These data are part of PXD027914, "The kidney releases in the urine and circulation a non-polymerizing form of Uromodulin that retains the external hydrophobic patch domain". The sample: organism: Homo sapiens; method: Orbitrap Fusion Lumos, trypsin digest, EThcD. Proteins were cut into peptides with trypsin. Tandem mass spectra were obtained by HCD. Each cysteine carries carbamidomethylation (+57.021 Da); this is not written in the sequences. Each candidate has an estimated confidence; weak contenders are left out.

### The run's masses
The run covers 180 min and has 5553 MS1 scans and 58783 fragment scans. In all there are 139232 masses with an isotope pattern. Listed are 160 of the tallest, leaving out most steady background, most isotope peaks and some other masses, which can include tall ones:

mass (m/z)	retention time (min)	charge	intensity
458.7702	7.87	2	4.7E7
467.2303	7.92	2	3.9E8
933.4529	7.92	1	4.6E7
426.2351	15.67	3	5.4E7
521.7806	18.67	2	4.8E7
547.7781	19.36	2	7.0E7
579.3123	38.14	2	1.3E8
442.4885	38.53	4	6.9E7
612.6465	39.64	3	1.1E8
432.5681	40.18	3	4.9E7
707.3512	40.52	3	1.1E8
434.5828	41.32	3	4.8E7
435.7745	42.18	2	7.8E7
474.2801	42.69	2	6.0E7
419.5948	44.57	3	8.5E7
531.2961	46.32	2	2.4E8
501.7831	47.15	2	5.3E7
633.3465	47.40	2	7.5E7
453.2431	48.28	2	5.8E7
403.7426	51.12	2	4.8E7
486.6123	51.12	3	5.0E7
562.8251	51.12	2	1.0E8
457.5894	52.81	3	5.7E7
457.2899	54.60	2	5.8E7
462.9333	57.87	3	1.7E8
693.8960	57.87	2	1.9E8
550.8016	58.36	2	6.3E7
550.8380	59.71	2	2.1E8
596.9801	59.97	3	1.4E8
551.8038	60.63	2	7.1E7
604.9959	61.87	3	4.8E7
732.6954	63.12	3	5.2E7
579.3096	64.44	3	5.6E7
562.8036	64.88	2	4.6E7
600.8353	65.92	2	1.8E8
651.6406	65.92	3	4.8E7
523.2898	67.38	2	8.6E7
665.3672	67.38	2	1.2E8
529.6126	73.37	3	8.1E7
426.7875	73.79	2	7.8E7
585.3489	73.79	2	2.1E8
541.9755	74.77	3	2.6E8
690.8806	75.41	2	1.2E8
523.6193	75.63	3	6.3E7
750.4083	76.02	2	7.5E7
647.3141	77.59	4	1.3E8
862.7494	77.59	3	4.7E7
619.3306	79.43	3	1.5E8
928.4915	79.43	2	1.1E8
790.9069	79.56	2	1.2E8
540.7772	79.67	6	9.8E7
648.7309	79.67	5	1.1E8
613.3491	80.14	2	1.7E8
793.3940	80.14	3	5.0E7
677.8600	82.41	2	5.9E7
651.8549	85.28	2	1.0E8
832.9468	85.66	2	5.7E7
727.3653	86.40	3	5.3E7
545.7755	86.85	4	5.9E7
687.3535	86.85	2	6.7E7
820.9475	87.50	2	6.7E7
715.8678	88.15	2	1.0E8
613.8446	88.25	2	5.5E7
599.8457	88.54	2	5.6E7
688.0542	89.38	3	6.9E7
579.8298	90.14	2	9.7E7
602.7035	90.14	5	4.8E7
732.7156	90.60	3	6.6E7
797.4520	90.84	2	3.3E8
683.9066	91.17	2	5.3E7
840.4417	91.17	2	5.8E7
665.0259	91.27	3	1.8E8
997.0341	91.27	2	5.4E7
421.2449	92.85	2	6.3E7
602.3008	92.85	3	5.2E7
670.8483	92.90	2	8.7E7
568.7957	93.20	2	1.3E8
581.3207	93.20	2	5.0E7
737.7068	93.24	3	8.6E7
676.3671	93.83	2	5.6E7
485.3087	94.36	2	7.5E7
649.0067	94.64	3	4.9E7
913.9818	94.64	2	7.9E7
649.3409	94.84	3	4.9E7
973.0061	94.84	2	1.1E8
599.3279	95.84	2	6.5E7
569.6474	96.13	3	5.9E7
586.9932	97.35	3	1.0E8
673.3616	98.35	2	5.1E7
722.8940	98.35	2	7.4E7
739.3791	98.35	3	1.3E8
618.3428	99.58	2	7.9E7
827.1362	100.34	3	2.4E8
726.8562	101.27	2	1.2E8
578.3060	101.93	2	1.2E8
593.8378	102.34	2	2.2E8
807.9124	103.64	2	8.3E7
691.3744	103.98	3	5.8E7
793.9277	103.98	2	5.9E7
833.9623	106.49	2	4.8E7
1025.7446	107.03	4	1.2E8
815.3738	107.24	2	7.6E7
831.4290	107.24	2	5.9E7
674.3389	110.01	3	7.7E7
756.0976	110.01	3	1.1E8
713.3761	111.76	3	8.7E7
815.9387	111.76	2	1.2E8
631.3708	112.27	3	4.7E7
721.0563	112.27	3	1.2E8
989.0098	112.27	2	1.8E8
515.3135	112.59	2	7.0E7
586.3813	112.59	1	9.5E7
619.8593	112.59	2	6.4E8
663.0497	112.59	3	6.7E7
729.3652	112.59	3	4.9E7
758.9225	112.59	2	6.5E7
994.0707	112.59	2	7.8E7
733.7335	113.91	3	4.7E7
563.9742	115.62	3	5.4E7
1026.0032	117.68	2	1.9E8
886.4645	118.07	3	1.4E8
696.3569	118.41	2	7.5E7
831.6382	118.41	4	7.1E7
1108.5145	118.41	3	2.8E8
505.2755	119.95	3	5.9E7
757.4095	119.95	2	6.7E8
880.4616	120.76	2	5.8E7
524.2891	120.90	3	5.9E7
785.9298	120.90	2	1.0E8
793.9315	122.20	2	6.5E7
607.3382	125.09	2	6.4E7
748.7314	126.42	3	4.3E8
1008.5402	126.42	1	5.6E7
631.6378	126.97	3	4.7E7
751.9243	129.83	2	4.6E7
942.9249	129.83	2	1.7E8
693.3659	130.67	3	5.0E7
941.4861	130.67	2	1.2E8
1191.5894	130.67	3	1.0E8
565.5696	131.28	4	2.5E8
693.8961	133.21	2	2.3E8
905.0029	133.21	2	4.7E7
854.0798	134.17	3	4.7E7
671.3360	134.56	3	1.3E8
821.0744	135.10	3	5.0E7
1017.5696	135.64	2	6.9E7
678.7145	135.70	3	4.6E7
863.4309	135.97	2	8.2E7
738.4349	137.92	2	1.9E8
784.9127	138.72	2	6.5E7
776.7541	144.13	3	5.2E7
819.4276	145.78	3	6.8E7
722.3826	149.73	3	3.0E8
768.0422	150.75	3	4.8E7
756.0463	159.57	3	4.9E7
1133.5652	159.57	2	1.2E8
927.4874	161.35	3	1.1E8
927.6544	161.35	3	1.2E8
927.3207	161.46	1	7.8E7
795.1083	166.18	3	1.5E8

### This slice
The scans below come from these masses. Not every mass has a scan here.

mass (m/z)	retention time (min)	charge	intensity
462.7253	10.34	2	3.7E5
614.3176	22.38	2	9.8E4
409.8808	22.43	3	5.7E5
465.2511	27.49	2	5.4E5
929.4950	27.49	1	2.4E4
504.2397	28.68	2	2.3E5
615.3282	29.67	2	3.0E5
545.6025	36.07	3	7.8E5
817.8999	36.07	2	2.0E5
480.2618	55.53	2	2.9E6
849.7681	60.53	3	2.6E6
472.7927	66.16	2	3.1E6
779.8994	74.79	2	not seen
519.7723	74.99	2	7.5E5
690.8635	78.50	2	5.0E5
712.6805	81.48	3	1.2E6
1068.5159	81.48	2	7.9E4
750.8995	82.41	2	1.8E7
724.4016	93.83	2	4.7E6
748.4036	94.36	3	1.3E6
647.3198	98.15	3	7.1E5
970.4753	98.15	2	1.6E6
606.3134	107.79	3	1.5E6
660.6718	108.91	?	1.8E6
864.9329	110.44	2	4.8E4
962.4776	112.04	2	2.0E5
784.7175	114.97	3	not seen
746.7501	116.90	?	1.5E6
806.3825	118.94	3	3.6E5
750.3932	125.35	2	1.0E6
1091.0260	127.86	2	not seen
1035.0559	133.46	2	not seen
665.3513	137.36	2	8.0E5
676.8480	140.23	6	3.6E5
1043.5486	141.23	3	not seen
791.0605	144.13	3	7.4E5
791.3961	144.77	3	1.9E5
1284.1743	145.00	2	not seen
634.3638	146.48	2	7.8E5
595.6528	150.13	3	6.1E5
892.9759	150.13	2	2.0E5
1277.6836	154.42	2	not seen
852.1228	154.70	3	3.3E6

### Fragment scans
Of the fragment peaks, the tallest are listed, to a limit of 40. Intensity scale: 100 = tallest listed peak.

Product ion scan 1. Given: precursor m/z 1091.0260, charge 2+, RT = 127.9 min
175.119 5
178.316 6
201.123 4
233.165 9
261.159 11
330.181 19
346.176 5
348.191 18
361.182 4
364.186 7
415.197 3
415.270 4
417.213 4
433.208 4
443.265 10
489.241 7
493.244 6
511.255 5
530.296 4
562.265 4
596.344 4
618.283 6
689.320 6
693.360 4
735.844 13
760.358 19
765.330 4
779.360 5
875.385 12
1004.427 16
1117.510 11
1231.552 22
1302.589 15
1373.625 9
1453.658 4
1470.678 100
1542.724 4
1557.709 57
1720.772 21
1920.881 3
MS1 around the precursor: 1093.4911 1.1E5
Fragment annotation: 175.119 y1 +R, 361.182 y3 +AD, 489.241 y4 +Q, 618.283 y5 +E, 689.320 y6 +A, 760.358 y7 +A, 875.385 y8 +D, 1004.427 y9 +E, 1117.510 y10 +L, 1231.552 y11 +N, 1302.589 y12 +A, 1373.625 y13 +A, 1470.678 y14 +P, 735.844 y14²⁺, 1557.709 y15 +S, 779.360 y15²⁺, 1720.772 y16 +Y, 1920.881 y18 +SL, 261.159 b2 +FL, 348.191 b3 +S, 1453.658 y14-NH3, 330.181 b3-H2O, 443.265 b4-H2O, 693.360 b6-H2O, 233.165 a2, 201.123 internal LS, 346.176 internal SLY-H2O, 364.186 internal SLY
Peptide call: FLSLYSPAANLEDAAEQADR (prob. 0.99)

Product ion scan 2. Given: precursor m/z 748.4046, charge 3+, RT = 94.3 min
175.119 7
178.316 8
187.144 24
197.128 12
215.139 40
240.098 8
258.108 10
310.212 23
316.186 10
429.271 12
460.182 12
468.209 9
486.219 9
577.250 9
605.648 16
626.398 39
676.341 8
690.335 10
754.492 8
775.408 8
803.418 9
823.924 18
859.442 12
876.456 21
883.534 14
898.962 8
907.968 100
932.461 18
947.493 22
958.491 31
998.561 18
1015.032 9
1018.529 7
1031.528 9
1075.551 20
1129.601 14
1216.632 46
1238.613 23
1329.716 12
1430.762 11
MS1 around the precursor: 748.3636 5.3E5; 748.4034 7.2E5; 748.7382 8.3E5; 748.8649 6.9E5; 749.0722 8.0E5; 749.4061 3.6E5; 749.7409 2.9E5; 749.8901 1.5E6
Fragment annotation: 175.119 y1 +R, 626.398 y6, 754.492 y7 +K, 883.534 y8 +E, 998.561 y9 +D, 1129.601 y10 +M, 1216.632 y11 +S, 1329.716 y12 +I, 1430.762 y13 +T, 823.924 y15²⁺ +SE, 859.442 y16²⁺ +A, 907.968 y17²⁺ +P, 958.491 y18²⁺ +T, 1015.032 y19²⁺ +I, 215.139 b2 +LT, 429.271 b4 +IT, 898.962 y17-H2O²⁺, 197.128 b2-H2O, 310.212 b3-H2O, 187.144 a2, 316.186 internal TIT, 486.219 internal PASET
Peptide call: LTITPASETISMDEKPAVALR (prob. 0.99)

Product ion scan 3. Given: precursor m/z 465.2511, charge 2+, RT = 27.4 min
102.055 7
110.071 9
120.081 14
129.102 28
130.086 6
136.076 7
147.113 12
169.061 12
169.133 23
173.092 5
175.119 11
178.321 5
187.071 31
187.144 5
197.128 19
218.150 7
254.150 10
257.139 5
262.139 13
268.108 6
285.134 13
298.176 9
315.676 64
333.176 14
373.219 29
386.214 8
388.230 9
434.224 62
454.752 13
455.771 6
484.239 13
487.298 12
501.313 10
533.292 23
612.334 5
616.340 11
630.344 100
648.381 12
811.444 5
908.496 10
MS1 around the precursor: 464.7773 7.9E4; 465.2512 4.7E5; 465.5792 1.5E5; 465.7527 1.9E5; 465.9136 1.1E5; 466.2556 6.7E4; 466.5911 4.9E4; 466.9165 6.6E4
Fragment annotation: 147.113 y1 +K, 262.139 y2 +D, 333.176 y3 +A, 434.224 y4 +T, 533.292 y5 +V, 630.344 y6 +P, 315.676 y6²⁺, 187.071 b2 +EG, 129.102 y1-H2O, 130.086 y1-NH3, 612.334 y6-H2O, 169.061 b2-H2O, 102.055 a1, 169.133 internal PV-CO, 173.092 internal TA, 197.128 internal PV, 298.176 internal PVT, 484.239 internal PVTAD
Peptide call: EGLPVTADK (prob. 0.99)
Looks chimeric with: FHTTPYFKPTR (3+, m/z 465.58): 175.119 y1, 285.134 b2, 373.219 y3, 501.313 y4, 648.381 y5, 811.444 y6, 908.496 y7

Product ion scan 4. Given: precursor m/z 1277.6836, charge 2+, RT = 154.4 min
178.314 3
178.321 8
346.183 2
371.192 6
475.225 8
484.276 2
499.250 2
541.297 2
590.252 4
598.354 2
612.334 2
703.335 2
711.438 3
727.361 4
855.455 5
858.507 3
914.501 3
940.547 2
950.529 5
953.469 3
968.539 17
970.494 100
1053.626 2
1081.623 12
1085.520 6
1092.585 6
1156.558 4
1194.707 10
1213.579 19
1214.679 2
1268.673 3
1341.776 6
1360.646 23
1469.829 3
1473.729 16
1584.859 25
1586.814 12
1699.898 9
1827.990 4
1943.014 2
Fragment annotation: 346.183 y3 +NGR, 475.225 y4 +E, 590.252 y5 +D, 703.335 y6 +I, 970.494 y9 +PGL, 1085.520 y10 +D, 1156.558 y11 +A, 1213.579 y12 +G, 1360.646 y13 +F, 1473.729 y14 +L, 1586.814 y15 +L, 1699.898 y16 +L, 1827.990 y17 +K, 914.501 y17²⁺, 1943.014 y18 +D, 1092.585 y21²⁺ +LGA, 371.192 b4, 484.276 b5 +L, 541.297 b6 +G, 612.334 b7 +A, 727.361 b8 +D, 855.455 b9 +K, 968.539 b10 +L, 1081.623 b11 +L, 1194.707 b12 +L, 1341.776 b13 +F, 1469.829 b15 +GA, 1584.859 b16 +D, 953.469 y9-NH3, 950.529 b10-H2O, 940.547 a10, 1053.626 a11, 1268.673 precursor-H2O²⁺
Peptide call: AAIDLGADKLLLFGADPGLIDENGR (prob. 0.99)

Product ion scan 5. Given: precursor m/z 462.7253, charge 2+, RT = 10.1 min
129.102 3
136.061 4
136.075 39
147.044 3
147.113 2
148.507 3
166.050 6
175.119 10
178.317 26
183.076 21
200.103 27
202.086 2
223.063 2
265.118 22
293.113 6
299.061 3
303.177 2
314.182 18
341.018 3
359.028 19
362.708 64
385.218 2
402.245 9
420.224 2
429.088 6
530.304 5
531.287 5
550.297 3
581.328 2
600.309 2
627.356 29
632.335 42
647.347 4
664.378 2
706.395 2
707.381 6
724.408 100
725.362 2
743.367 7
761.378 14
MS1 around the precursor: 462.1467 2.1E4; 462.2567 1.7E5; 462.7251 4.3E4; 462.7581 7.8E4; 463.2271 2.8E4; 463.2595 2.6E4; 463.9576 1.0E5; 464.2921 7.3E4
Fragment annotation: 175.119 y1 +R, 402.245 y3 +QV, 531.287 y4 +E, 632.335 y5 +T, 761.378 y6 +E, 293.113 b2 +YE, 385.218 y3-NH3, 743.367 y6-H2O, 265.118 a2, 136.075 imm(Y)
Peptide call: YETEQVR (prob. 0.90)

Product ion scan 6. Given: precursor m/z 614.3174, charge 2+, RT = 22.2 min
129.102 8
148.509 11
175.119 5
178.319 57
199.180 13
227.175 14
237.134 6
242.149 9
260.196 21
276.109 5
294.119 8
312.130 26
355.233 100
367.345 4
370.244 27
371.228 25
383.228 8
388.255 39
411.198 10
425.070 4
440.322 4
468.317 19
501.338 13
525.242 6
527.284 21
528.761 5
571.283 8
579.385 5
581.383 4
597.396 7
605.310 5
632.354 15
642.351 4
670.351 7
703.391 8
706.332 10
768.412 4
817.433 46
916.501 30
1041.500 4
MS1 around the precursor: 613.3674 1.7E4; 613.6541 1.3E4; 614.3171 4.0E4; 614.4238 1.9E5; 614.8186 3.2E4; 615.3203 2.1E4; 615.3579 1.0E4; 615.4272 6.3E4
Fragment annotation: 175.119 y1 +R, 632.354 y6, 703.391 y7 +A, 817.433 y8 +N, 916.501 y9 +V, 527.284 y10²⁺ +H, 312.130 b3 +SSH, 411.198 b4 +V, 525.242 b5 +N, 370.244 y3-NH3, 294.119 b3-H2O, 605.310 precursor-H2O²⁺
Peptide call: SSHVNAGGMVLR (prob. 0.99)

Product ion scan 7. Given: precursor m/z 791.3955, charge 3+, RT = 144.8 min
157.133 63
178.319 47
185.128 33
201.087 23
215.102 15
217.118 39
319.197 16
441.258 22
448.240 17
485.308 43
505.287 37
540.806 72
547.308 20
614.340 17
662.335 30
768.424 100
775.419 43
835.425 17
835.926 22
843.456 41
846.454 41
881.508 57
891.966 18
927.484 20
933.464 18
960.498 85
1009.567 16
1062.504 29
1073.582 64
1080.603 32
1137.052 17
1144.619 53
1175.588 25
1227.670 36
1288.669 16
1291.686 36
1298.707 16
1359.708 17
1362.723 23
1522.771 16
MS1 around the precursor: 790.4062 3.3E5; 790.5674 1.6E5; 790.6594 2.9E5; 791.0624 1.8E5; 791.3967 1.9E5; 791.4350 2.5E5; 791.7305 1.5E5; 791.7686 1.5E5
Fragment annotation: 933.464 y8, 1062.504 y9 +E, 1175.588 y10 +L, 1288.669 y11 +L, 1359.708 y12 +A, 1522.771 y13 +Y, 835.425 y14²⁺ +F, 891.966 y15²⁺ +L, 927.484 y16²⁺ +A, 215.102 b2 +VD, 835.926 y14²⁺ 13C
Peptide call: VDDSTALFYALLESDKVEEAR selected as M+1 (prob. 0.90)

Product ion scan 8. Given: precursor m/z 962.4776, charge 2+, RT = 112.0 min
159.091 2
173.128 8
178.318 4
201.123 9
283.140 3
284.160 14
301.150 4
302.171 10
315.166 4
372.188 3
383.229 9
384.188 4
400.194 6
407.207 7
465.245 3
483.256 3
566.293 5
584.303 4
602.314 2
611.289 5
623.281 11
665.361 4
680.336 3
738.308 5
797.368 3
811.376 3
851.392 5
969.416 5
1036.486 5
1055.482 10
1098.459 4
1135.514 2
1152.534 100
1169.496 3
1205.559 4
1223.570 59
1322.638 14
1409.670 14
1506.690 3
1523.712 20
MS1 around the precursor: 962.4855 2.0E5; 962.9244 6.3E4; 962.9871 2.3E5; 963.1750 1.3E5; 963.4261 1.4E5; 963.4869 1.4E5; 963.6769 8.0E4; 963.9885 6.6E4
Fragment annotation: 407.207 y3 +MTR, 623.281 y5 +TD, 738.308 y6 +D, 851.392 y7 +I, 1055.482 y9 +GF, 1152.534 y10 +P, 1223.570 y11 +A, 1322.638 y12 +V, 1409.670 y13 +S, 1523.712 y14 +N, 201.123 b2 +SI, 302.171 b3 +T, 602.314 b6 +VNS, 1135.514 y10-NH3, 1205.559 y11-H2O, 1506.690 y14-NH3, 284.160 b3-H2O, 383.229 b4-H2O, 584.303 b6-H2O, 173.128 a2, 283.140 internal VNS-H2O, 301.150 internal VNS, 315.166 internal TVN, 372.188 internal NSVA
Peptide call: SITVNSVAPGFIDTDMTR (prob. 0.99)

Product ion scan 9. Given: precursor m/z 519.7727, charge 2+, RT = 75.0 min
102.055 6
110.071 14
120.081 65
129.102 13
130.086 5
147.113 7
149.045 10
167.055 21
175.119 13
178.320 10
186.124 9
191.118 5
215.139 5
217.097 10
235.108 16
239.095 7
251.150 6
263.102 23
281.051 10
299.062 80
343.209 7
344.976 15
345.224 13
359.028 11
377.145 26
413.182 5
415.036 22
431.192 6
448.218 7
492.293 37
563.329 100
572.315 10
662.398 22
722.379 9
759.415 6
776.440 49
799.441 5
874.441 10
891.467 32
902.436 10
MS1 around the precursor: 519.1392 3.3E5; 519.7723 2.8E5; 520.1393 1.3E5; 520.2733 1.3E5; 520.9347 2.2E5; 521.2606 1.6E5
Fragment annotation: 175.119 y1 +R, 345.224 y3 +GL, 492.293 y4 +F, 563.329 y5 +A, 662.398 y6 +V, 776.440 y7 +N, 891.467 y8 +D, 263.102 b2 +FD, 377.145 b3 +N, 759.415 y7-NH3, 874.441 y8-NH3, 235.108 a2, 120.081 imm(F)
Peptide call: FDNVAFGLR (prob. 0.99)

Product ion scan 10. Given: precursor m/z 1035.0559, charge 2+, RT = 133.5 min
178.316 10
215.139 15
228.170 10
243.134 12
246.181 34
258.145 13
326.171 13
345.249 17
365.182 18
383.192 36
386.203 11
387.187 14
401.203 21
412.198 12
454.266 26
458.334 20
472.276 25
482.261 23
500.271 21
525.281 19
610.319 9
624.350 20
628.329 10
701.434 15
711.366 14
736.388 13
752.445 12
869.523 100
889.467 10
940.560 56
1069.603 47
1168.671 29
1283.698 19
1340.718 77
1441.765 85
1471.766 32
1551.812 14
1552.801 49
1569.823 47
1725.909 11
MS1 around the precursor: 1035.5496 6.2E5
Fragment annotation: 246.181 y2 +KV, 345.249 y3 +V, 458.334 y4 +I, 701.434 y6 +GW, 869.523 y8 +PA, 940.560 y9 +A, 1069.603 y10 +E, 1168.671 y11 +V, 1283.698 y12 +D, 1340.718 y13 +G, 1441.765 y14 +T, 1569.823 y15 +Q, 1725.909 y17 +GV, 243.134 b2 +EL, 401.203 b4 +TG, 500.271 b5 +V, 628.329 b6 +Q, 228.170 y2-H2O, 1551.812 y15-H2O, 1552.801 y15-NH3, 326.171 b3-H2O, 383.192 b4-H2O, 482.261 b5-H2O, 610.319 b6-H2O, 711.366 b7-H2O, 215.139 a2, 472.276 a5, 258.145 internal TGV, 386.203 internal TGVQ, 412.198 internal PAGW, 525.281 internal PAGWI, 624.350 internal PAGWIV
Peptide call: ELTGVQTGDVEAPAGWIVKV (prob. 0.90)

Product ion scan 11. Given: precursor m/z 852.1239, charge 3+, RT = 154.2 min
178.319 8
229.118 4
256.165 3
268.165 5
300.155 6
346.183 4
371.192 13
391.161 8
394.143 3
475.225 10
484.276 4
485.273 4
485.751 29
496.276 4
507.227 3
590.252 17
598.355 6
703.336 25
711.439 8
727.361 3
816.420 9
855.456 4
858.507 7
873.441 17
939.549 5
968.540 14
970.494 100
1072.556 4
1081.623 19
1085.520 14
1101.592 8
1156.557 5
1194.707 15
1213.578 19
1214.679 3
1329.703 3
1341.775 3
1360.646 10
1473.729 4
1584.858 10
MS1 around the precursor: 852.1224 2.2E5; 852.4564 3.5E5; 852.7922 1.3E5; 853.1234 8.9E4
Same neutral mass as scan 4, in a different charge state and at about the same time. The peaks in common include scan 4's y5, y6, y9, y10, y11, y12, y13 and y14.
Fragment annotation: 346.183 y3 +NGR, 475.225 y4 +E, 590.252 y5 +D, 703.336 y6 +I, 816.420 y7 +L, 873.441 y8 +G, 970.494 y9 +P, 485.751 y9²⁺, 1085.520 y10 +D, 1156.557 y11 +A, 1213.578 y12 +G, 1360.646 y13 +F, 1473.729 y14 +L, 256.165 b3 +AAI, 371.192 b4 +D, 484.276 b5 +L, 727.361 b8 +GAD, 855.456 b9 +K, 968.540 b10 +L, 1081.623 b11 +L, 1194.707 b12 +L, 1341.775 b13 +F, 1584.858 b16 +GAD, 229.118 internal ID, 268.165 internal PGL, 300.155 internal AID, 391.161 internal FGAD, 496.276 internal PGLID
Peptide call: AAIDLGADKLLLFGADPGLIDENGR (prob. 0.99)

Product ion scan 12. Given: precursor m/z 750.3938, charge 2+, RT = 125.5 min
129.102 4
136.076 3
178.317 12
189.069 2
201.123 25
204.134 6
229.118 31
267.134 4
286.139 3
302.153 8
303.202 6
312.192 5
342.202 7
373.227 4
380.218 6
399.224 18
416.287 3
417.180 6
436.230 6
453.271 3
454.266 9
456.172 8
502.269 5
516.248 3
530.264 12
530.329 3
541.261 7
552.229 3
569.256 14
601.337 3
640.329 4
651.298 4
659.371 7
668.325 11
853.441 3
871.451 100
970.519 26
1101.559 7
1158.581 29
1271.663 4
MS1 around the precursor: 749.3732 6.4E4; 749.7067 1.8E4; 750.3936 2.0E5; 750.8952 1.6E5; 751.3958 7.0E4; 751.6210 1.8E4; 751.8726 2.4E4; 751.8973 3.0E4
Fragment annotation: 204.134 y2 +GK, 303.202 y3 +V, 416.287 y4 +I, 530.329 y5 +N, 659.371 y6 +E, 871.451 y8 +PD, 436.230 y8²⁺, 970.519 y9 +V, 1101.559 y10 +M, 1158.581 y11 +G, 1271.663 y12 +L, 229.118 b2 +DL, 342.202 b3 +L, 399.224 b4 +G, 530.264 b5 +M, 129.102 y1-H2O, 853.441 y8-H2O, 201.123 a2, 502.269 a5, 189.069 internal GM, 302.153 internal LGM, 456.172 internal PDEN, 569.256 internal PDENI, 668.325 internal PDENIV
Peptide call: DLLGMVPDENIVGK (prob. 0.99)

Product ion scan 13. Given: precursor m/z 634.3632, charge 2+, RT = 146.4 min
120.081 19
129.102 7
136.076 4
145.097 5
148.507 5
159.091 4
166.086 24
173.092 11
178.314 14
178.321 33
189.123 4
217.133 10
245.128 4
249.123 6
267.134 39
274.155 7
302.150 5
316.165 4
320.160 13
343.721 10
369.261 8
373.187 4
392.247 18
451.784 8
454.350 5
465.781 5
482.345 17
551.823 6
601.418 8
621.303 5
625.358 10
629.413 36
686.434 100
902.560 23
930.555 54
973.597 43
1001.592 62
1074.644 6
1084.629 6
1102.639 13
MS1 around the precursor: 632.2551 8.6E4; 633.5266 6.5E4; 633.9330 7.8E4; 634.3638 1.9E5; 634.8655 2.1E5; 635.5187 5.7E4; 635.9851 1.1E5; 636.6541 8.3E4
Fragment annotation: 166.086 y1 +F, 267.134 y2 +T, 369.261 b3 +RVI, 482.345 b4 +L, 629.413 b5 +F, 686.434 b6 +G, 343.721 b6²⁺, 392.247 b7²⁺ +P, 930.555 b8 +F, 465.781 b8²⁺, 1001.592 b9 +A, 1102.639 b10 +T, 551.823 b10²⁺, 249.123 y2-H2O, 320.160 y3-H2O, 621.303 y6-H2O, 1084.629 b10-H2O, 454.350 a4, 601.418 a5, 902.560 a8, 973.597 a9, 1074.644 a10, 625.358 precursor-H2O²⁺, 145.097 internal AT-CO, 173.092 internal AT, 217.133 internal PF-CO, 245.128 internal PF, 302.150 internal FGP, 316.165 internal PFA, 373.187 internal GPFA, 120.081 imm(F)
Peptide call: RVILFGPFATF (prob. 0.99)

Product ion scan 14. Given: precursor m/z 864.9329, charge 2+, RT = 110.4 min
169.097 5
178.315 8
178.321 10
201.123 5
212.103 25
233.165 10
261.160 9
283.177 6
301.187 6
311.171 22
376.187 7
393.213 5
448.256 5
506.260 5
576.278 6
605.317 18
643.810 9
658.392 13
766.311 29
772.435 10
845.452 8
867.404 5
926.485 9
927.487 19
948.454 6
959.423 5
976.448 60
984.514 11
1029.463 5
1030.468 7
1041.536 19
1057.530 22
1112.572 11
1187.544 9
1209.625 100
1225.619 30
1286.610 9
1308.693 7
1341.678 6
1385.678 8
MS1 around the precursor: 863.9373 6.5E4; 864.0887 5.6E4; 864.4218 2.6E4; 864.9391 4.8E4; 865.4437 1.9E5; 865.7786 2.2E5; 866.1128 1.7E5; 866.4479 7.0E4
Fragment annotation: 576.278 y4, 845.452 y7 +GVI, 1057.530 y9 +PD, 1225.619 y11 +PA, 261.160 b2 +LF, 376.187 b3 +D, 233.165 a2
Peptide call: LFDQPAPDGVIDWQK (prob. 0.90)
Looks chimeric with: AEHAANGDPLPNVVPAGPDNPLGPFK (3+, m/z 865.44): 448.256 y4, 658.392 y6, 766.311 b8, 772.435 y7, 976.448 b10, 984.514 y9, 1041.536 y10, 1112.572 y11, 1187.544 b12, 1209.625 y12, 1286.610 b13, 1308.693 y13, 1385.678 b14

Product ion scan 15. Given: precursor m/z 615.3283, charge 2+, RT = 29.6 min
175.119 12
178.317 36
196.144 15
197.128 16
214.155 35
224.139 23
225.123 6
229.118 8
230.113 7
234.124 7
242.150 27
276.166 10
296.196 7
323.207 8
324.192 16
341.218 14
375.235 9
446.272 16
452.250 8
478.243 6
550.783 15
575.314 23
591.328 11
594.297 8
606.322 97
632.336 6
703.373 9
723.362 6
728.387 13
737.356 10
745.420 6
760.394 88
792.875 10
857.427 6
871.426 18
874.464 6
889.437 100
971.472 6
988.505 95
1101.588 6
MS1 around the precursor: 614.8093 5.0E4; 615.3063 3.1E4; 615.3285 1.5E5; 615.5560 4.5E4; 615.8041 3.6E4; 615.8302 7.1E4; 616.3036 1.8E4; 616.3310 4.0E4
Fragment annotation: 175.119 y1 +R, 276.166 y2 +T, 375.235 y3 +V, 446.272 y4 +A, 575.314 y5 +E, 703.373 y6 +Q, 760.394 y7 +G, 889.437 y8 +E, 988.505 y9 +V, 1101.588 y10 +L, 242.150 b2 +QL, 341.218 b3 +V, 871.426 y8-H2O, 971.472 y9-NH3, 224.139 b2-H2O, 225.123 b2-NH3, 323.207 b3-H2O, 324.192 b3-NH3, 452.250 b4-H2O, 214.155 a2, 606.322 precursor-H2O²⁺, 229.118 internal VE
Peptide call: QLVEGQEAVTR (prob. 0.99)
Looks chimeric with: GSLNEHLTAMR (2+, m/z 614.81): 478.243 y4, 591.328 y5, 728.387 y6, 857.427 y7

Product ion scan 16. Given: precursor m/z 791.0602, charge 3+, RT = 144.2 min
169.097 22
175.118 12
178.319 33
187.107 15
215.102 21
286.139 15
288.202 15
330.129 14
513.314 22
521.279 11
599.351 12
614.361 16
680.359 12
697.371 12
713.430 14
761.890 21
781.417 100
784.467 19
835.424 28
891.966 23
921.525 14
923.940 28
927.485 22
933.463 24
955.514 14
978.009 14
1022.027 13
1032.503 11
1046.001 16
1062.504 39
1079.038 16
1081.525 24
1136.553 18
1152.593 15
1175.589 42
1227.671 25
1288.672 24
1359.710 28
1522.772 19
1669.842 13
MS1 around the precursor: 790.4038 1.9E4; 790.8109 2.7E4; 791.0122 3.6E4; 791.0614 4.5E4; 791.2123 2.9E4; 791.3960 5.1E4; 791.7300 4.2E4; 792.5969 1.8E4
Fragment annotation: 175.118 y1 +R, 933.463 y8, 1062.504 y9 +E, 1175.589 y10 +L, 1288.672 y11 +L, 1359.710 y12 +A, 680.359 y12²⁺, 1522.772 y13 +Y, 761.890 y13²⁺, 1669.842 y14 +F, 835.424 y14²⁺, 891.966 y15²⁺ +L, 927.485 y16²⁺ +A, 978.009 y17²⁺ +T, 1079.038 y19²⁺ +DS, 1136.553 y20²⁺ +D, 215.102 b2 +VD, 330.129 b3 +D, 187.107 a2
Peptide call: VDDSTALFYALLESDKVEEAR (prob. 0.99)

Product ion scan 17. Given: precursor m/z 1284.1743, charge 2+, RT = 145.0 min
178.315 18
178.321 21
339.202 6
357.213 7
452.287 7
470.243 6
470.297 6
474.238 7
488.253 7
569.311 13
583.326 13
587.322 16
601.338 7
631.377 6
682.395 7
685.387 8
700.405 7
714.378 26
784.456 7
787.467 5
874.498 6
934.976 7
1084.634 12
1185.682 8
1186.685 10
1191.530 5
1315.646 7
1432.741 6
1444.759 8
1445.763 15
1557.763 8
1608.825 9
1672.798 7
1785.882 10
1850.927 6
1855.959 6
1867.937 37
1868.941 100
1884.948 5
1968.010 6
Fragment annotation: 631.377 y6, 787.467 y8 +GV, 874.498 y9 +S, 1084.634 y11 +PL, 1185.682 y12 +T, 1444.759 y15 +GSD, 1867.937 y18 +PYY, 470.297 b5, 601.338 b6 +M, 700.405 b7 +V, 714.378 y15-NH3²⁺, 1850.927 y18-NH3, 452.287 b5-H2O, 583.326 b6-H2O, 682.395 b7-H2O, 357.213 internal LGSV, 1186.685 y12 13C
Peptide call: ILGSVMVPYYGSDTPLSGVANVTVK (prob. 0.90)

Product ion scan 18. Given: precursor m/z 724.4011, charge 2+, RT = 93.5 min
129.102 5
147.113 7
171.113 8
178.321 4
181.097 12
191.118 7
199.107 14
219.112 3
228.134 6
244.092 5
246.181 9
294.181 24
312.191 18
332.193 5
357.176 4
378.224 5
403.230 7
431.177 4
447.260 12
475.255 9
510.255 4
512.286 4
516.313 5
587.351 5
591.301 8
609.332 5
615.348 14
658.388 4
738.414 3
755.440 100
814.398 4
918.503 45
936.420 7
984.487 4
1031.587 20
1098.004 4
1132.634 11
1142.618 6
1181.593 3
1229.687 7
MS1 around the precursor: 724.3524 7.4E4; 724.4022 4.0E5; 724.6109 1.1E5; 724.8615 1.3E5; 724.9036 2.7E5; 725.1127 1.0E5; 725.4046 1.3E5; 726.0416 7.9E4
Fragment annotation: 147.113 y1 +K, 332.193 y3 +NA, 403.230 y4 +A, 516.313 y5 +L, 587.351 y6 +A, 658.388 y7 +A, 755.440 y8 +P, 378.224 y8²⁺, 918.503 y9 +Y, 1031.587 y10 +L, 1132.634 y11 +T, 1229.687 y12 +P, 615.348 y12²⁺, 219.112 b2 +FA, 129.102 y1-H2O, 738.414 y8-NH3, 512.286 b5-H2O, 191.118 a2, 171.113 internal PT-CO, 181.097 internal PT-H2O, 199.107 internal PT, 294.181 internal PTL-H2O, 312.191 internal PTL, 475.255 internal PTLY
Peptide call: FAPTLYPAALANAK (prob. 0.99)

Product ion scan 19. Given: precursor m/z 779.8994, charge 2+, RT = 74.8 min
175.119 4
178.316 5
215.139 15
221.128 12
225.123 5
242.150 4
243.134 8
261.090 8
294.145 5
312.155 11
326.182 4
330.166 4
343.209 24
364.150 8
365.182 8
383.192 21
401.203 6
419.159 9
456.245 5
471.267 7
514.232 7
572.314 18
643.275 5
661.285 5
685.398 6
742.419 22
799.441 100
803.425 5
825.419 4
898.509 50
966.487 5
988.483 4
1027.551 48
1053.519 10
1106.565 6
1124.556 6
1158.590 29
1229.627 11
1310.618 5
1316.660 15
Fragment annotation: 175.119 y1 +R, 343.209 y3 +PA, 471.267 y4 +Q, 572.314 y5 +T, 685.398 y6 +I, 742.419 y7 +G, 799.441 y8 +G, 898.509 y9 +V, 1027.551 y10 +E, 1158.590 y11 +M, 1229.627 y12 +A, 1316.660 y13 +S, 243.134 b2 +EL, 330.166 b3 +S, 401.203 b4 +A, 661.285 b6 +ME, 326.182 y3-NH3, 225.123 b2-H2O, 312.155 b3-H2O, 383.192 b4-H2O, 514.232 b5-H2O, 643.275 b6-H2O, 215.139 a2, 261.090 internal ME, 419.159 internal SAME
Peptide call: ELSAMEVGGITQPAR (prob. 0.99)

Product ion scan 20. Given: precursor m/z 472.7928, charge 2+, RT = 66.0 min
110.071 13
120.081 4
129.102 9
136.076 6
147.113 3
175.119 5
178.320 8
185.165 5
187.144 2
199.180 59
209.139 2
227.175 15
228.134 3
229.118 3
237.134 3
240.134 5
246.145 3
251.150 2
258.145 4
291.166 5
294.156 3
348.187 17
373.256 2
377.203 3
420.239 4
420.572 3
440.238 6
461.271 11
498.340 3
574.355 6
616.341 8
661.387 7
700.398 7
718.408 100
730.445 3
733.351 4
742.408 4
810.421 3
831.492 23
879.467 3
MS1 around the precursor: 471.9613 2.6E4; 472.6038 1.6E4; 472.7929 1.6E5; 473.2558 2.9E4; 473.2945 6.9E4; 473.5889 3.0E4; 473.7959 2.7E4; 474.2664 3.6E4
Fragment annotation: 147.113 y1 +K, 291.166 y3 +GS, 348.187 y4 +G, 461.271 y5 +L, 574.355 y6 +L, 661.387 y7 +S, 718.408 y8 +G, 831.492 y9 +L, 227.175 b2 +LL, 129.102 y1-H2O, 700.398 y8-H2O, 199.180 a2, 228.134 internal LGG, 240.134 internal LGS-H2O, 258.145 internal LGS
Peptide call: LLGSLLGGSK (prob. 0.99)

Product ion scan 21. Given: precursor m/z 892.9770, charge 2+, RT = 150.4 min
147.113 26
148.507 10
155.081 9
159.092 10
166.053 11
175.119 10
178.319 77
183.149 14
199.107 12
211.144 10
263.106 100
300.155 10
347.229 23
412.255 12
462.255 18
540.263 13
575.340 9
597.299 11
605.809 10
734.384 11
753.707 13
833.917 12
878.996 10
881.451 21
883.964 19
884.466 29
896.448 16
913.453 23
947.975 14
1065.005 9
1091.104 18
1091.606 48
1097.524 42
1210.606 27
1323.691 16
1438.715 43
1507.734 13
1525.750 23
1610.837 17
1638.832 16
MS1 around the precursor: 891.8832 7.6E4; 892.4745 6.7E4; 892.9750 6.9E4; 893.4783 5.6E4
Fragment annotation: 147.113 y1 +K, 347.229 y3 +SI, 462.255 y4 +D, 575.340 y5 +L, 734.384 b6, 881.451 b7 +F, 1097.524 b9 +SE, 1210.606 b10 +L, 605.809 b10²⁺, 1323.691 b11 +L, 1438.715 b12 +D, 1525.750 b13 +S, 1638.832 b14 +I, 1610.837 y14-H2O, 540.263 b9-H2O²⁺, 597.299 b10-NH3²⁺, 1507.734 b13-H2O, 883.964 precursor-H2O²⁺, 884.466 precursor-NH3²⁺
Peptide call: RESFTLFSELLDSIK (prob. 0.99)

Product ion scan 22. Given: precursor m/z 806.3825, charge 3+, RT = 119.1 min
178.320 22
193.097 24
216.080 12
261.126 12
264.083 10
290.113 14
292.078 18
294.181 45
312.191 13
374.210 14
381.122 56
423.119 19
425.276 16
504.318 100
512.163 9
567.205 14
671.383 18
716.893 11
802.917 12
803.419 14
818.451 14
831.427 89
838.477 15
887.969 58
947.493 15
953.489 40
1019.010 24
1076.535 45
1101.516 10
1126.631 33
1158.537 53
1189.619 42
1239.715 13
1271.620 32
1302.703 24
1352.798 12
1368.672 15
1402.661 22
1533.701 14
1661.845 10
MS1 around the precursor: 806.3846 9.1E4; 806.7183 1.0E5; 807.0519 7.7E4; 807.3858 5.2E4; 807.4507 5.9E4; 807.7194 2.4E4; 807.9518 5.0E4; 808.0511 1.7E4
Fragment annotation: 294.181 y2 +FK, 504.318 y4 +PI, 716.893 y12²⁺, 802.917 y14²⁺ +GD, 1661.845 y15 +G, 831.427 y15²⁺, 887.969 y16²⁺ +I, 953.489 y17²⁺ +M, 1019.010 y18²⁺ +M, 381.122 b3 +GYC, 512.163 b4 +M, 193.097 a2, 264.083 internal CM-CO, 292.078 internal CM, 423.119 internal CMM, 803.419 y14²⁺ 13C
Peptide call: GYCMMIGGDTETVNRLDPIFK (prob. 0.90)

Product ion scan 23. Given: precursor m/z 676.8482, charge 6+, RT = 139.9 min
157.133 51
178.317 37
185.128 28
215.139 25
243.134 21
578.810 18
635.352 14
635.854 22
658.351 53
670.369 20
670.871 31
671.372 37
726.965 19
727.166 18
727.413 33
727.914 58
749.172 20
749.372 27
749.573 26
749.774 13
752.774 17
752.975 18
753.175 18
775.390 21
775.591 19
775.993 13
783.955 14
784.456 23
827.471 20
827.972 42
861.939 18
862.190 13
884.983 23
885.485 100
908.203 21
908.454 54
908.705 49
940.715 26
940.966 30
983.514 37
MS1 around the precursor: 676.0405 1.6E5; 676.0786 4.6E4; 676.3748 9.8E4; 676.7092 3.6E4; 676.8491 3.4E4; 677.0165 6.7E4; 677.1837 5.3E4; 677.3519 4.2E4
Fragment annotation: 658.351 y6, 983.514 y9 +PLD, 185.128 b2 +AL, 157.133 a2
Peptide call: ALIEGEFTKLDNDQELQHWLHAELNKPLDPTDVAR (prob. 0.60); or other (prob. 0.40)

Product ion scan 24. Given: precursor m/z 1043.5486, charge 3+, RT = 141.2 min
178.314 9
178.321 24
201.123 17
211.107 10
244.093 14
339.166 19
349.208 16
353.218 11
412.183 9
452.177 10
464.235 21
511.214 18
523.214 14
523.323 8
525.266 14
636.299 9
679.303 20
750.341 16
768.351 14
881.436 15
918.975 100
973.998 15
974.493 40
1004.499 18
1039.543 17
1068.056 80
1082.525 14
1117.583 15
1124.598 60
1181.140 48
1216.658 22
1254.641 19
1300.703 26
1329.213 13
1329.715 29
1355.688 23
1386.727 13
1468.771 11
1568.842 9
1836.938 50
Fragment annotation: 349.208 y3 +TTK, 464.235 y4 +D, 1004.499 y9, 1117.583 y10 +L, 1254.641 y11 +H, 1355.688 y12 +T, 1468.771 y13 +I, 1836.938 y17, 918.975 y17²⁺, 1039.543 y19²⁺ +LQ, 1068.056 y20²⁺ +G, 1124.598 y21²⁺ +I, 1181.140 y22²⁺ +L, 1216.658 y23²⁺ +A, 1300.703 y25²⁺ +PA, 1329.213 y26²⁺ +G, 1386.727 y27²⁺ +D, 768.351 b8, 881.436 b9 +L, 973.998 y18-H2O²⁺, 974.493 y18-NH3²⁺, 211.107 b2-H2O, 339.166 b3-H2O, 511.214 b5-H2O, 679.303 b7-H2O, 750.341 b8-H2O, 201.123 a2, 244.093 internal QD, 353.218 internal PAAL, 523.323 internal PAALIG, 1329.715 y26²⁺ 13C
Peptide call: EVQDGPAALIGLQPGDVITHLNNQAIDTTK (prob. 0.99)

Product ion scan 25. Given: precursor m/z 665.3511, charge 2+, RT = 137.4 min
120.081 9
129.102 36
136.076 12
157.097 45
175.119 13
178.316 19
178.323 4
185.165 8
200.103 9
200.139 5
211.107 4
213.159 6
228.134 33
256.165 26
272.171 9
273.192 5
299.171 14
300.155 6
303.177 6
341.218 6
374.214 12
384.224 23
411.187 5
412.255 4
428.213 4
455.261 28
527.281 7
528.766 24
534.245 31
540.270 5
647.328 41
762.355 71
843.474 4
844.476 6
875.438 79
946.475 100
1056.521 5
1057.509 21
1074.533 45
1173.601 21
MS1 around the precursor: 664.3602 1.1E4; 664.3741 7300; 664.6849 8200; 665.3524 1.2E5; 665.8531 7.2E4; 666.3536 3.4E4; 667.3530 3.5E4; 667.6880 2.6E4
Fragment annotation: 175.119 y1 +R, 303.177 y2 +Q, 374.214 y3 +A, 534.245 y4 +C, 647.328 y5 +L, 762.355 y6 +D, 875.438 y7 +L, 946.475 y8 +A, 1074.533 y9 +Q, 1173.601 y10 +V, 157.097 b1 +[Carbamyl]-I, 256.165 b2 +V, 384.224 b3 +Q, 455.261 b4 +A, 1056.521 y9-H2O, 1057.509 y9-NH3, 528.766 y9-H2O²⁺, 129.102 a1, 200.103 internal QA, 200.139 internal VQ-CO, 228.134 internal VQ, 299.171 internal VQA, 300.155 internal ALD, 412.255 internal VQAL, 428.213 internal QALD
Peptide call: [Carbamyl]-IVQALDLCAQR (prob. 0.85); or other (prob. 0.15)

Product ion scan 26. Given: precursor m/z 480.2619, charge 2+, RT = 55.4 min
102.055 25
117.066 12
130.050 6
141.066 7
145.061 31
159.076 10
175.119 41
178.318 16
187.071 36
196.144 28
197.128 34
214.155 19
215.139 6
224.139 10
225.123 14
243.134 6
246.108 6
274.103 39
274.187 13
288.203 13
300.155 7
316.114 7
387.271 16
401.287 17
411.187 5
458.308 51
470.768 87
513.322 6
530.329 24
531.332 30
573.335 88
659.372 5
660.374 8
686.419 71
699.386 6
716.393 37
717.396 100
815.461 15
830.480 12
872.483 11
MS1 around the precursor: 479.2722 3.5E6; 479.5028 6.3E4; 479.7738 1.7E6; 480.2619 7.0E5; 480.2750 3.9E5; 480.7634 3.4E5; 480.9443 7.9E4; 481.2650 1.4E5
Fragment annotation: 175.119 y1 +R, 274.187 y2 +V, 387.271 y3 +L, 458.308 y4 +A, 573.335 y5 +D, 686.419 y6 +L, 815.461 y7 +E, 872.483 y8 +G, 145.061 b2 +SG, 274.103 b3 +E, 117.066 a2, 246.108 a3, 159.076 internal GE-CO, 187.071 internal GE, 215.139 internal EL-CO, 225.123 internal EL-H2O, 243.134 internal EL, 300.155 internal GEL, 102.055 imm(E)
Peptide call: SGELDALVR (prob. 0.98)
Looks chimeric with: QLGEELLR (2+, m/z 479.27): 288.203 y2, 401.287 y3, 530.329 y4, 659.372 y5, 716.393 y6

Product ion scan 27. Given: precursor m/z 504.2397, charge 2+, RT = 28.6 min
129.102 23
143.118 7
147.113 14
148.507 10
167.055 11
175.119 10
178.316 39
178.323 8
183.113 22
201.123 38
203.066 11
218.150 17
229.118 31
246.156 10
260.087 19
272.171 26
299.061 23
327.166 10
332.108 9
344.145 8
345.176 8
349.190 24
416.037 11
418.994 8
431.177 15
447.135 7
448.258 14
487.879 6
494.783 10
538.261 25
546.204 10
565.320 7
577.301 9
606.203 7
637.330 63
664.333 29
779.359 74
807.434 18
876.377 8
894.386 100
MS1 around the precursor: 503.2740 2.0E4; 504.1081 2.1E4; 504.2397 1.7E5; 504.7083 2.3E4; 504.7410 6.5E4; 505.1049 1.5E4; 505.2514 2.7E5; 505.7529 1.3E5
Fragment annotation: 147.113 y1 +K, 218.150 y2 +A, 349.190 y3 +M, 448.258 y4 +V, 577.301 y5 +E, 664.333 y6 +S, 779.359 y7 +D, 894.386 y8 +D, 229.118 b2 +LD, 344.145 b3 +D, 431.177 b4 +S, 129.102 y1-H2O, 876.377 y8-H2O, 201.123 a2, 203.066 internal DS, 332.108 internal DSE, 447.135 internal DDSE
Peptide call: LDDSEVMAK (prob. 0.99)

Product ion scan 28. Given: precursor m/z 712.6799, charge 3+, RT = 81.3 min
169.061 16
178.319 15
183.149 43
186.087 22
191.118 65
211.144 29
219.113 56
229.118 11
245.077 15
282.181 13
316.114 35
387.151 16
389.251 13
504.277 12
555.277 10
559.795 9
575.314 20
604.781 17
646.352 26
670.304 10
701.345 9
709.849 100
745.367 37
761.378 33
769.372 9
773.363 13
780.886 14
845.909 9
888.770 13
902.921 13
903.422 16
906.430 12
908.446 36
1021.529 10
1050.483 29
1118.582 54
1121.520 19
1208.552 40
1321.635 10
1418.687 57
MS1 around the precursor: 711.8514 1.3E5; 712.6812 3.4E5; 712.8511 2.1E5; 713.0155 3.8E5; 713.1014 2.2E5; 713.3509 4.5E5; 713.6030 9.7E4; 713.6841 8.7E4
Fragment annotation: 555.277 y5, 670.304 y6 +D, 769.372 y7 +V, 906.430 y8 +H, 1050.483 y10 +GS, 1121.520 y11 +A, 1208.552 y12 +S, 604.781 y12²⁺, 1321.635 y13 +L, 1418.687 y14 +P, 709.849 y14²⁺, 745.367 y15²⁺ +A, 780.886 y16²⁺ +A, 902.921 y18²⁺ +DE, 219.113 b2 +AF, 191.118 a2, 183.149 internal PL-CO, 211.144 internal PL, 229.118 internal LD, 245.077 internal DE, 282.181 internal APL, 316.114 internal DEA, 387.151 internal DEAA, 903.422 y18²⁺ 13C
Peptide call: AFLDEAAPLSAGSHVDSTGYK (prob. 0.99)
Looks chimeric with: GQPLAYNKDNQEDKEPLFDAADTLR (4+, m/z 712.85): 186.087 b2, 389.251 y3, 504.277 y4, 575.314 y5, 646.352 y6, 761.378 y7, 908.446 y8, 1021.529 y9, 1118.582 y10

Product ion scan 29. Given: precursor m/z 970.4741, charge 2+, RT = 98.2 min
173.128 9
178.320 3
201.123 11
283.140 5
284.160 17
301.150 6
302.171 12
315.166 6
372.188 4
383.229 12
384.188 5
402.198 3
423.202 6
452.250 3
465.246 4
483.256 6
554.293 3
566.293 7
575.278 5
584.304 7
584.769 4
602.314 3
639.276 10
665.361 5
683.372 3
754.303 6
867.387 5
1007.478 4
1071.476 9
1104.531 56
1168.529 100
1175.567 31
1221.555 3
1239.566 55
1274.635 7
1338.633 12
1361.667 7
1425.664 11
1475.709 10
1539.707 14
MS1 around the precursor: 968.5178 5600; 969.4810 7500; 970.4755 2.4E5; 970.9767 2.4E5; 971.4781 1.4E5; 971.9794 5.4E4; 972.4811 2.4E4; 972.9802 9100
Against scan 8, the neutral mass is about 15.99 Da heavier. Recurring here: scan 8's b2, b3 and b6. Shifted by that mass: that scan's y3 to 423.202, y5 to 639.276, y6 to 754.303, y7 to 867.387, y9 to 1071.476.
Fragment annotation: 423.202 y3 +M[Oxidation]TR, 639.276 y5 +TD, 754.303 y6 +D, 867.387 y7 +I, 1071.476 y9 +GF, 1168.529 y10 +P, 584.769 y10²⁺, 1239.566 y11 +A, 1338.633 y12 +V, 1425.664 y13 +S, 1539.707 y14 +N, 201.123 b2 +SI, 302.171 b3 +T, 602.314 b6 +VNS, 575.278 y5-CH4SO, 1007.478 y9-CH4SO, 1104.531 y10-CH4SO, 1175.567 y11-CH4SO, 1221.555 y11-H2O, 1274.635 y12-CH4SO, 1361.667 y13-CH4SO, 1475.709 y14-CH4SO, 284.160 b3-H2O, 383.229 b4-H2O, 584.304 b6-H2O, 683.372 b7-H2O, 173.128 a2, 283.140 internal VNS-H2O, 301.150 internal VNS, 315.166 internal TVN, 372.188 internal NSVA, 402.198 internal TVNS
Peptide call: SITVNSVAPGFIDTDM[Oxidation]TR (prob. 0.99)

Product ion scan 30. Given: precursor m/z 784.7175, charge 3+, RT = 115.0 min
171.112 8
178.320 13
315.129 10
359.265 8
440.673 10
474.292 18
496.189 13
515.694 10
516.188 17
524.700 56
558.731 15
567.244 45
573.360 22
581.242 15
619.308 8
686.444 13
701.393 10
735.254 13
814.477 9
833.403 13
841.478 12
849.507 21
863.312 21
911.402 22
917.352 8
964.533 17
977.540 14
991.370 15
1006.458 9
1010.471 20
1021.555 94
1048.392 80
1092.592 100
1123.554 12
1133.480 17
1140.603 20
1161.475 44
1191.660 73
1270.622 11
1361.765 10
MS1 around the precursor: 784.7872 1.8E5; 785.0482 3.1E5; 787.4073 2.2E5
Fragment annotation: 359.265 y3 +VLK, 474.292 y4 +D, 573.360 y5 +V, 686.444 y6 +I, 849.507 y7 +Y, 964.533 y8 +D, 1021.555 y9 +G, 1092.592 y10 +A, 1191.660 y11 +V, 1361.765 y13 +GI, 735.254 b6, 863.312 b7 +Q, 991.370 b8 +Q, 496.189 b8²⁺, 1048.392 b9 +G, 524.700 b9²⁺, 1161.475 b10 +I, 581.242 b10²⁺, 515.694 b9-H2O²⁺, 516.188 b9-NH3²⁺, 1133.480 a10, 171.112 internal GI
Peptide call: MCGRDDQQGIVAGDYIVDVLK (prob. 0.99)

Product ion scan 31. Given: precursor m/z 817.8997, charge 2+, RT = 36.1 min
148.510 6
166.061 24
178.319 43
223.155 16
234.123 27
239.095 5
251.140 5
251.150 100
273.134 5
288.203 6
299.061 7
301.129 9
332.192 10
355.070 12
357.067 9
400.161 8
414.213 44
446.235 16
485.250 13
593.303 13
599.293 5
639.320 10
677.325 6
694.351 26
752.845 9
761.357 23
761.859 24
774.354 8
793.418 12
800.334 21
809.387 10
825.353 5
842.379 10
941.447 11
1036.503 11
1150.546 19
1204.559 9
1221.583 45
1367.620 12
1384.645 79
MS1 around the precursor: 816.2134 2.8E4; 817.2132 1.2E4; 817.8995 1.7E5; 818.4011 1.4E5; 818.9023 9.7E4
Fragment annotation: 332.192 y3 +GQK, 446.235 y4 +N, 593.303 y5 +F, 694.351 y6 +T, 793.418 y7 +V, 1036.503 y9 +NE, 1150.546 y10 +N, 1221.583 y11 +A, 1384.645 y12 +Y, 761.357 y13²⁺ +H, 251.150 b2 +LH, 414.213 b3 +Y, 485.250 b4 +A, 599.293 b5 +N, 842.379 b7 +NE, 941.447 b8 +V, 677.325 y6-NH3, 1204.559 y11-NH3, 1367.620 y12-NH3, 752.845 y13-NH3²⁺, 825.353 b7-NH3, 223.155 a2, 809.387 precursor-NH3²⁺, 273.134 internal HY-CO, 301.129 internal HY, 761.859 y13²⁺ 13C
Peptide call: LHYANNEVTFNGQK (prob. 0.99)

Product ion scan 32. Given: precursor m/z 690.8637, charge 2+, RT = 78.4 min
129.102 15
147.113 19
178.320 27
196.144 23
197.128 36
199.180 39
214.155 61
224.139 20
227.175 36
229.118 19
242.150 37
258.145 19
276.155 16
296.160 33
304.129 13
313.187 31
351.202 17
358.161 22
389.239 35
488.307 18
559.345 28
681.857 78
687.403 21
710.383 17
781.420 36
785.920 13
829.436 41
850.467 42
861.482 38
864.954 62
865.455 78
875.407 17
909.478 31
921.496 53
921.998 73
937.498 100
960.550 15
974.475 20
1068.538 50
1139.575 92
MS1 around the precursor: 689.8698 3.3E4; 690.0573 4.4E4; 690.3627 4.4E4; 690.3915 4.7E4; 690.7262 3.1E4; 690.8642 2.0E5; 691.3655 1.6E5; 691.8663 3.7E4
Fragment annotation: 147.113 y1 +K, 276.155 y2 +E, 389.239 y3 +I, 488.307 y4 +V, 559.345 y5 +A, 687.403 y6 +Q, 850.467 y7 +Y, 921.496 y8 +A, 1068.538 y9 +M[Oxidation], 1139.575 y10 +A, 242.150 b2 +QL, 313.187 b3 +A, 129.102 y1-H2O, 258.145 y2-H2O, 224.139 b2-H2O, 296.160 b3-NH3, 875.407 b8-H2O, 974.475 b9-H2O, 214.155 a2, 681.857 precursor-H2O²⁺
Peptide call: QLAM[Oxidation]AYQAVIEK (prob. 0.99)

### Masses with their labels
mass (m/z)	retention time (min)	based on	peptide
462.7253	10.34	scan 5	YETEQVR
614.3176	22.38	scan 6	SSHVNAGGMVLR
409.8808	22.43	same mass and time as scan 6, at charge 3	SSHVNAGGMVLR
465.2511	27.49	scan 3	EGLPVTADK
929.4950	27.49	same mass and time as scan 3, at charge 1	EGLPVTADK
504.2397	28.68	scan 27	LDDSEVMAK
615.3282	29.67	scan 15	QLVEGQEAVTR
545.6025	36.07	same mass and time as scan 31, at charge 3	LHYANNEVTFNGQK
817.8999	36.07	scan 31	LHYANNEVTFNGQK
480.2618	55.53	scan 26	SGELDALVR
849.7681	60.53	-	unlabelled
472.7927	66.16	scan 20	LLGSLLGGSK
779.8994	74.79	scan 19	ELSAMEVGGITQPAR
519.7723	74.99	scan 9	FDNVAFGLR
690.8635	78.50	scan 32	QLAM[Oxidation]AYQAVIEK
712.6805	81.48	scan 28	AFLDEAAPLSAGSHVDSTGYK
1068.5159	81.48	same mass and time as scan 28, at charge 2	AFLDEAAPLSAGSHVDSTGYK
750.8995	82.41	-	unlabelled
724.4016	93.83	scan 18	FAPTLYPAALANAK
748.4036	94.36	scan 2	LTITPASETISMDEKPAVALR
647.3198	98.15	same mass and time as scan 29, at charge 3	SITVNSVAPGFIDTDM[Oxidation]TR
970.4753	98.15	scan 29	SITVNSVAPGFIDTDM[Oxidation]TR
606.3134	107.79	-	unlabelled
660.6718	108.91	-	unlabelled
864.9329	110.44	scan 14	LFDQPAPDGVIDWQK
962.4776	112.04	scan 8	SITVNSVAPGFIDTDMTR
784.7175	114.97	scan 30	MCGRDDQQGIVAGDYIVDVLK
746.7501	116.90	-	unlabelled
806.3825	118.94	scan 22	GYCMMIGGDTETVNRLDPIFK
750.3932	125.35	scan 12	DLLGMVPDENIVGK
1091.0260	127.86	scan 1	FLSLYSPAANLEDAAEQADR
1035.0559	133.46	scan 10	ELTGVQTGDVEAPAGWIVKV
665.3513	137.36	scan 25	[Carbamyl]-IVQALDLCAQR
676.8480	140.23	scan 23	ALIEGEFTKLDNDQELQHWLHAELNKPLDPTDVAR (uncertain)
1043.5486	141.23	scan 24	EVQDGPAALIGLQPGDVITHLNNQAIDTTK
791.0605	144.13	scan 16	VDDSTALFYALLESDKVEEAR
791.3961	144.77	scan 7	VDDSTALFYALLESDKVEEAR selected as M+1
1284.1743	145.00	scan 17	ILGSVMVPYYGSDTPLSGVANVTVK
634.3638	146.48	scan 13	RVILFGPFATF
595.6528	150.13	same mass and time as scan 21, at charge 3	RESFTLFSELLDSIK
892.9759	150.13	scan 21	RESFTLFSELLDSIK
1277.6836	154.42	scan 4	AAIDLGADKLLLFGADPGLIDENGR
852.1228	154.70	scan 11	AAIDLGADKLLLFGADPGLIDENGR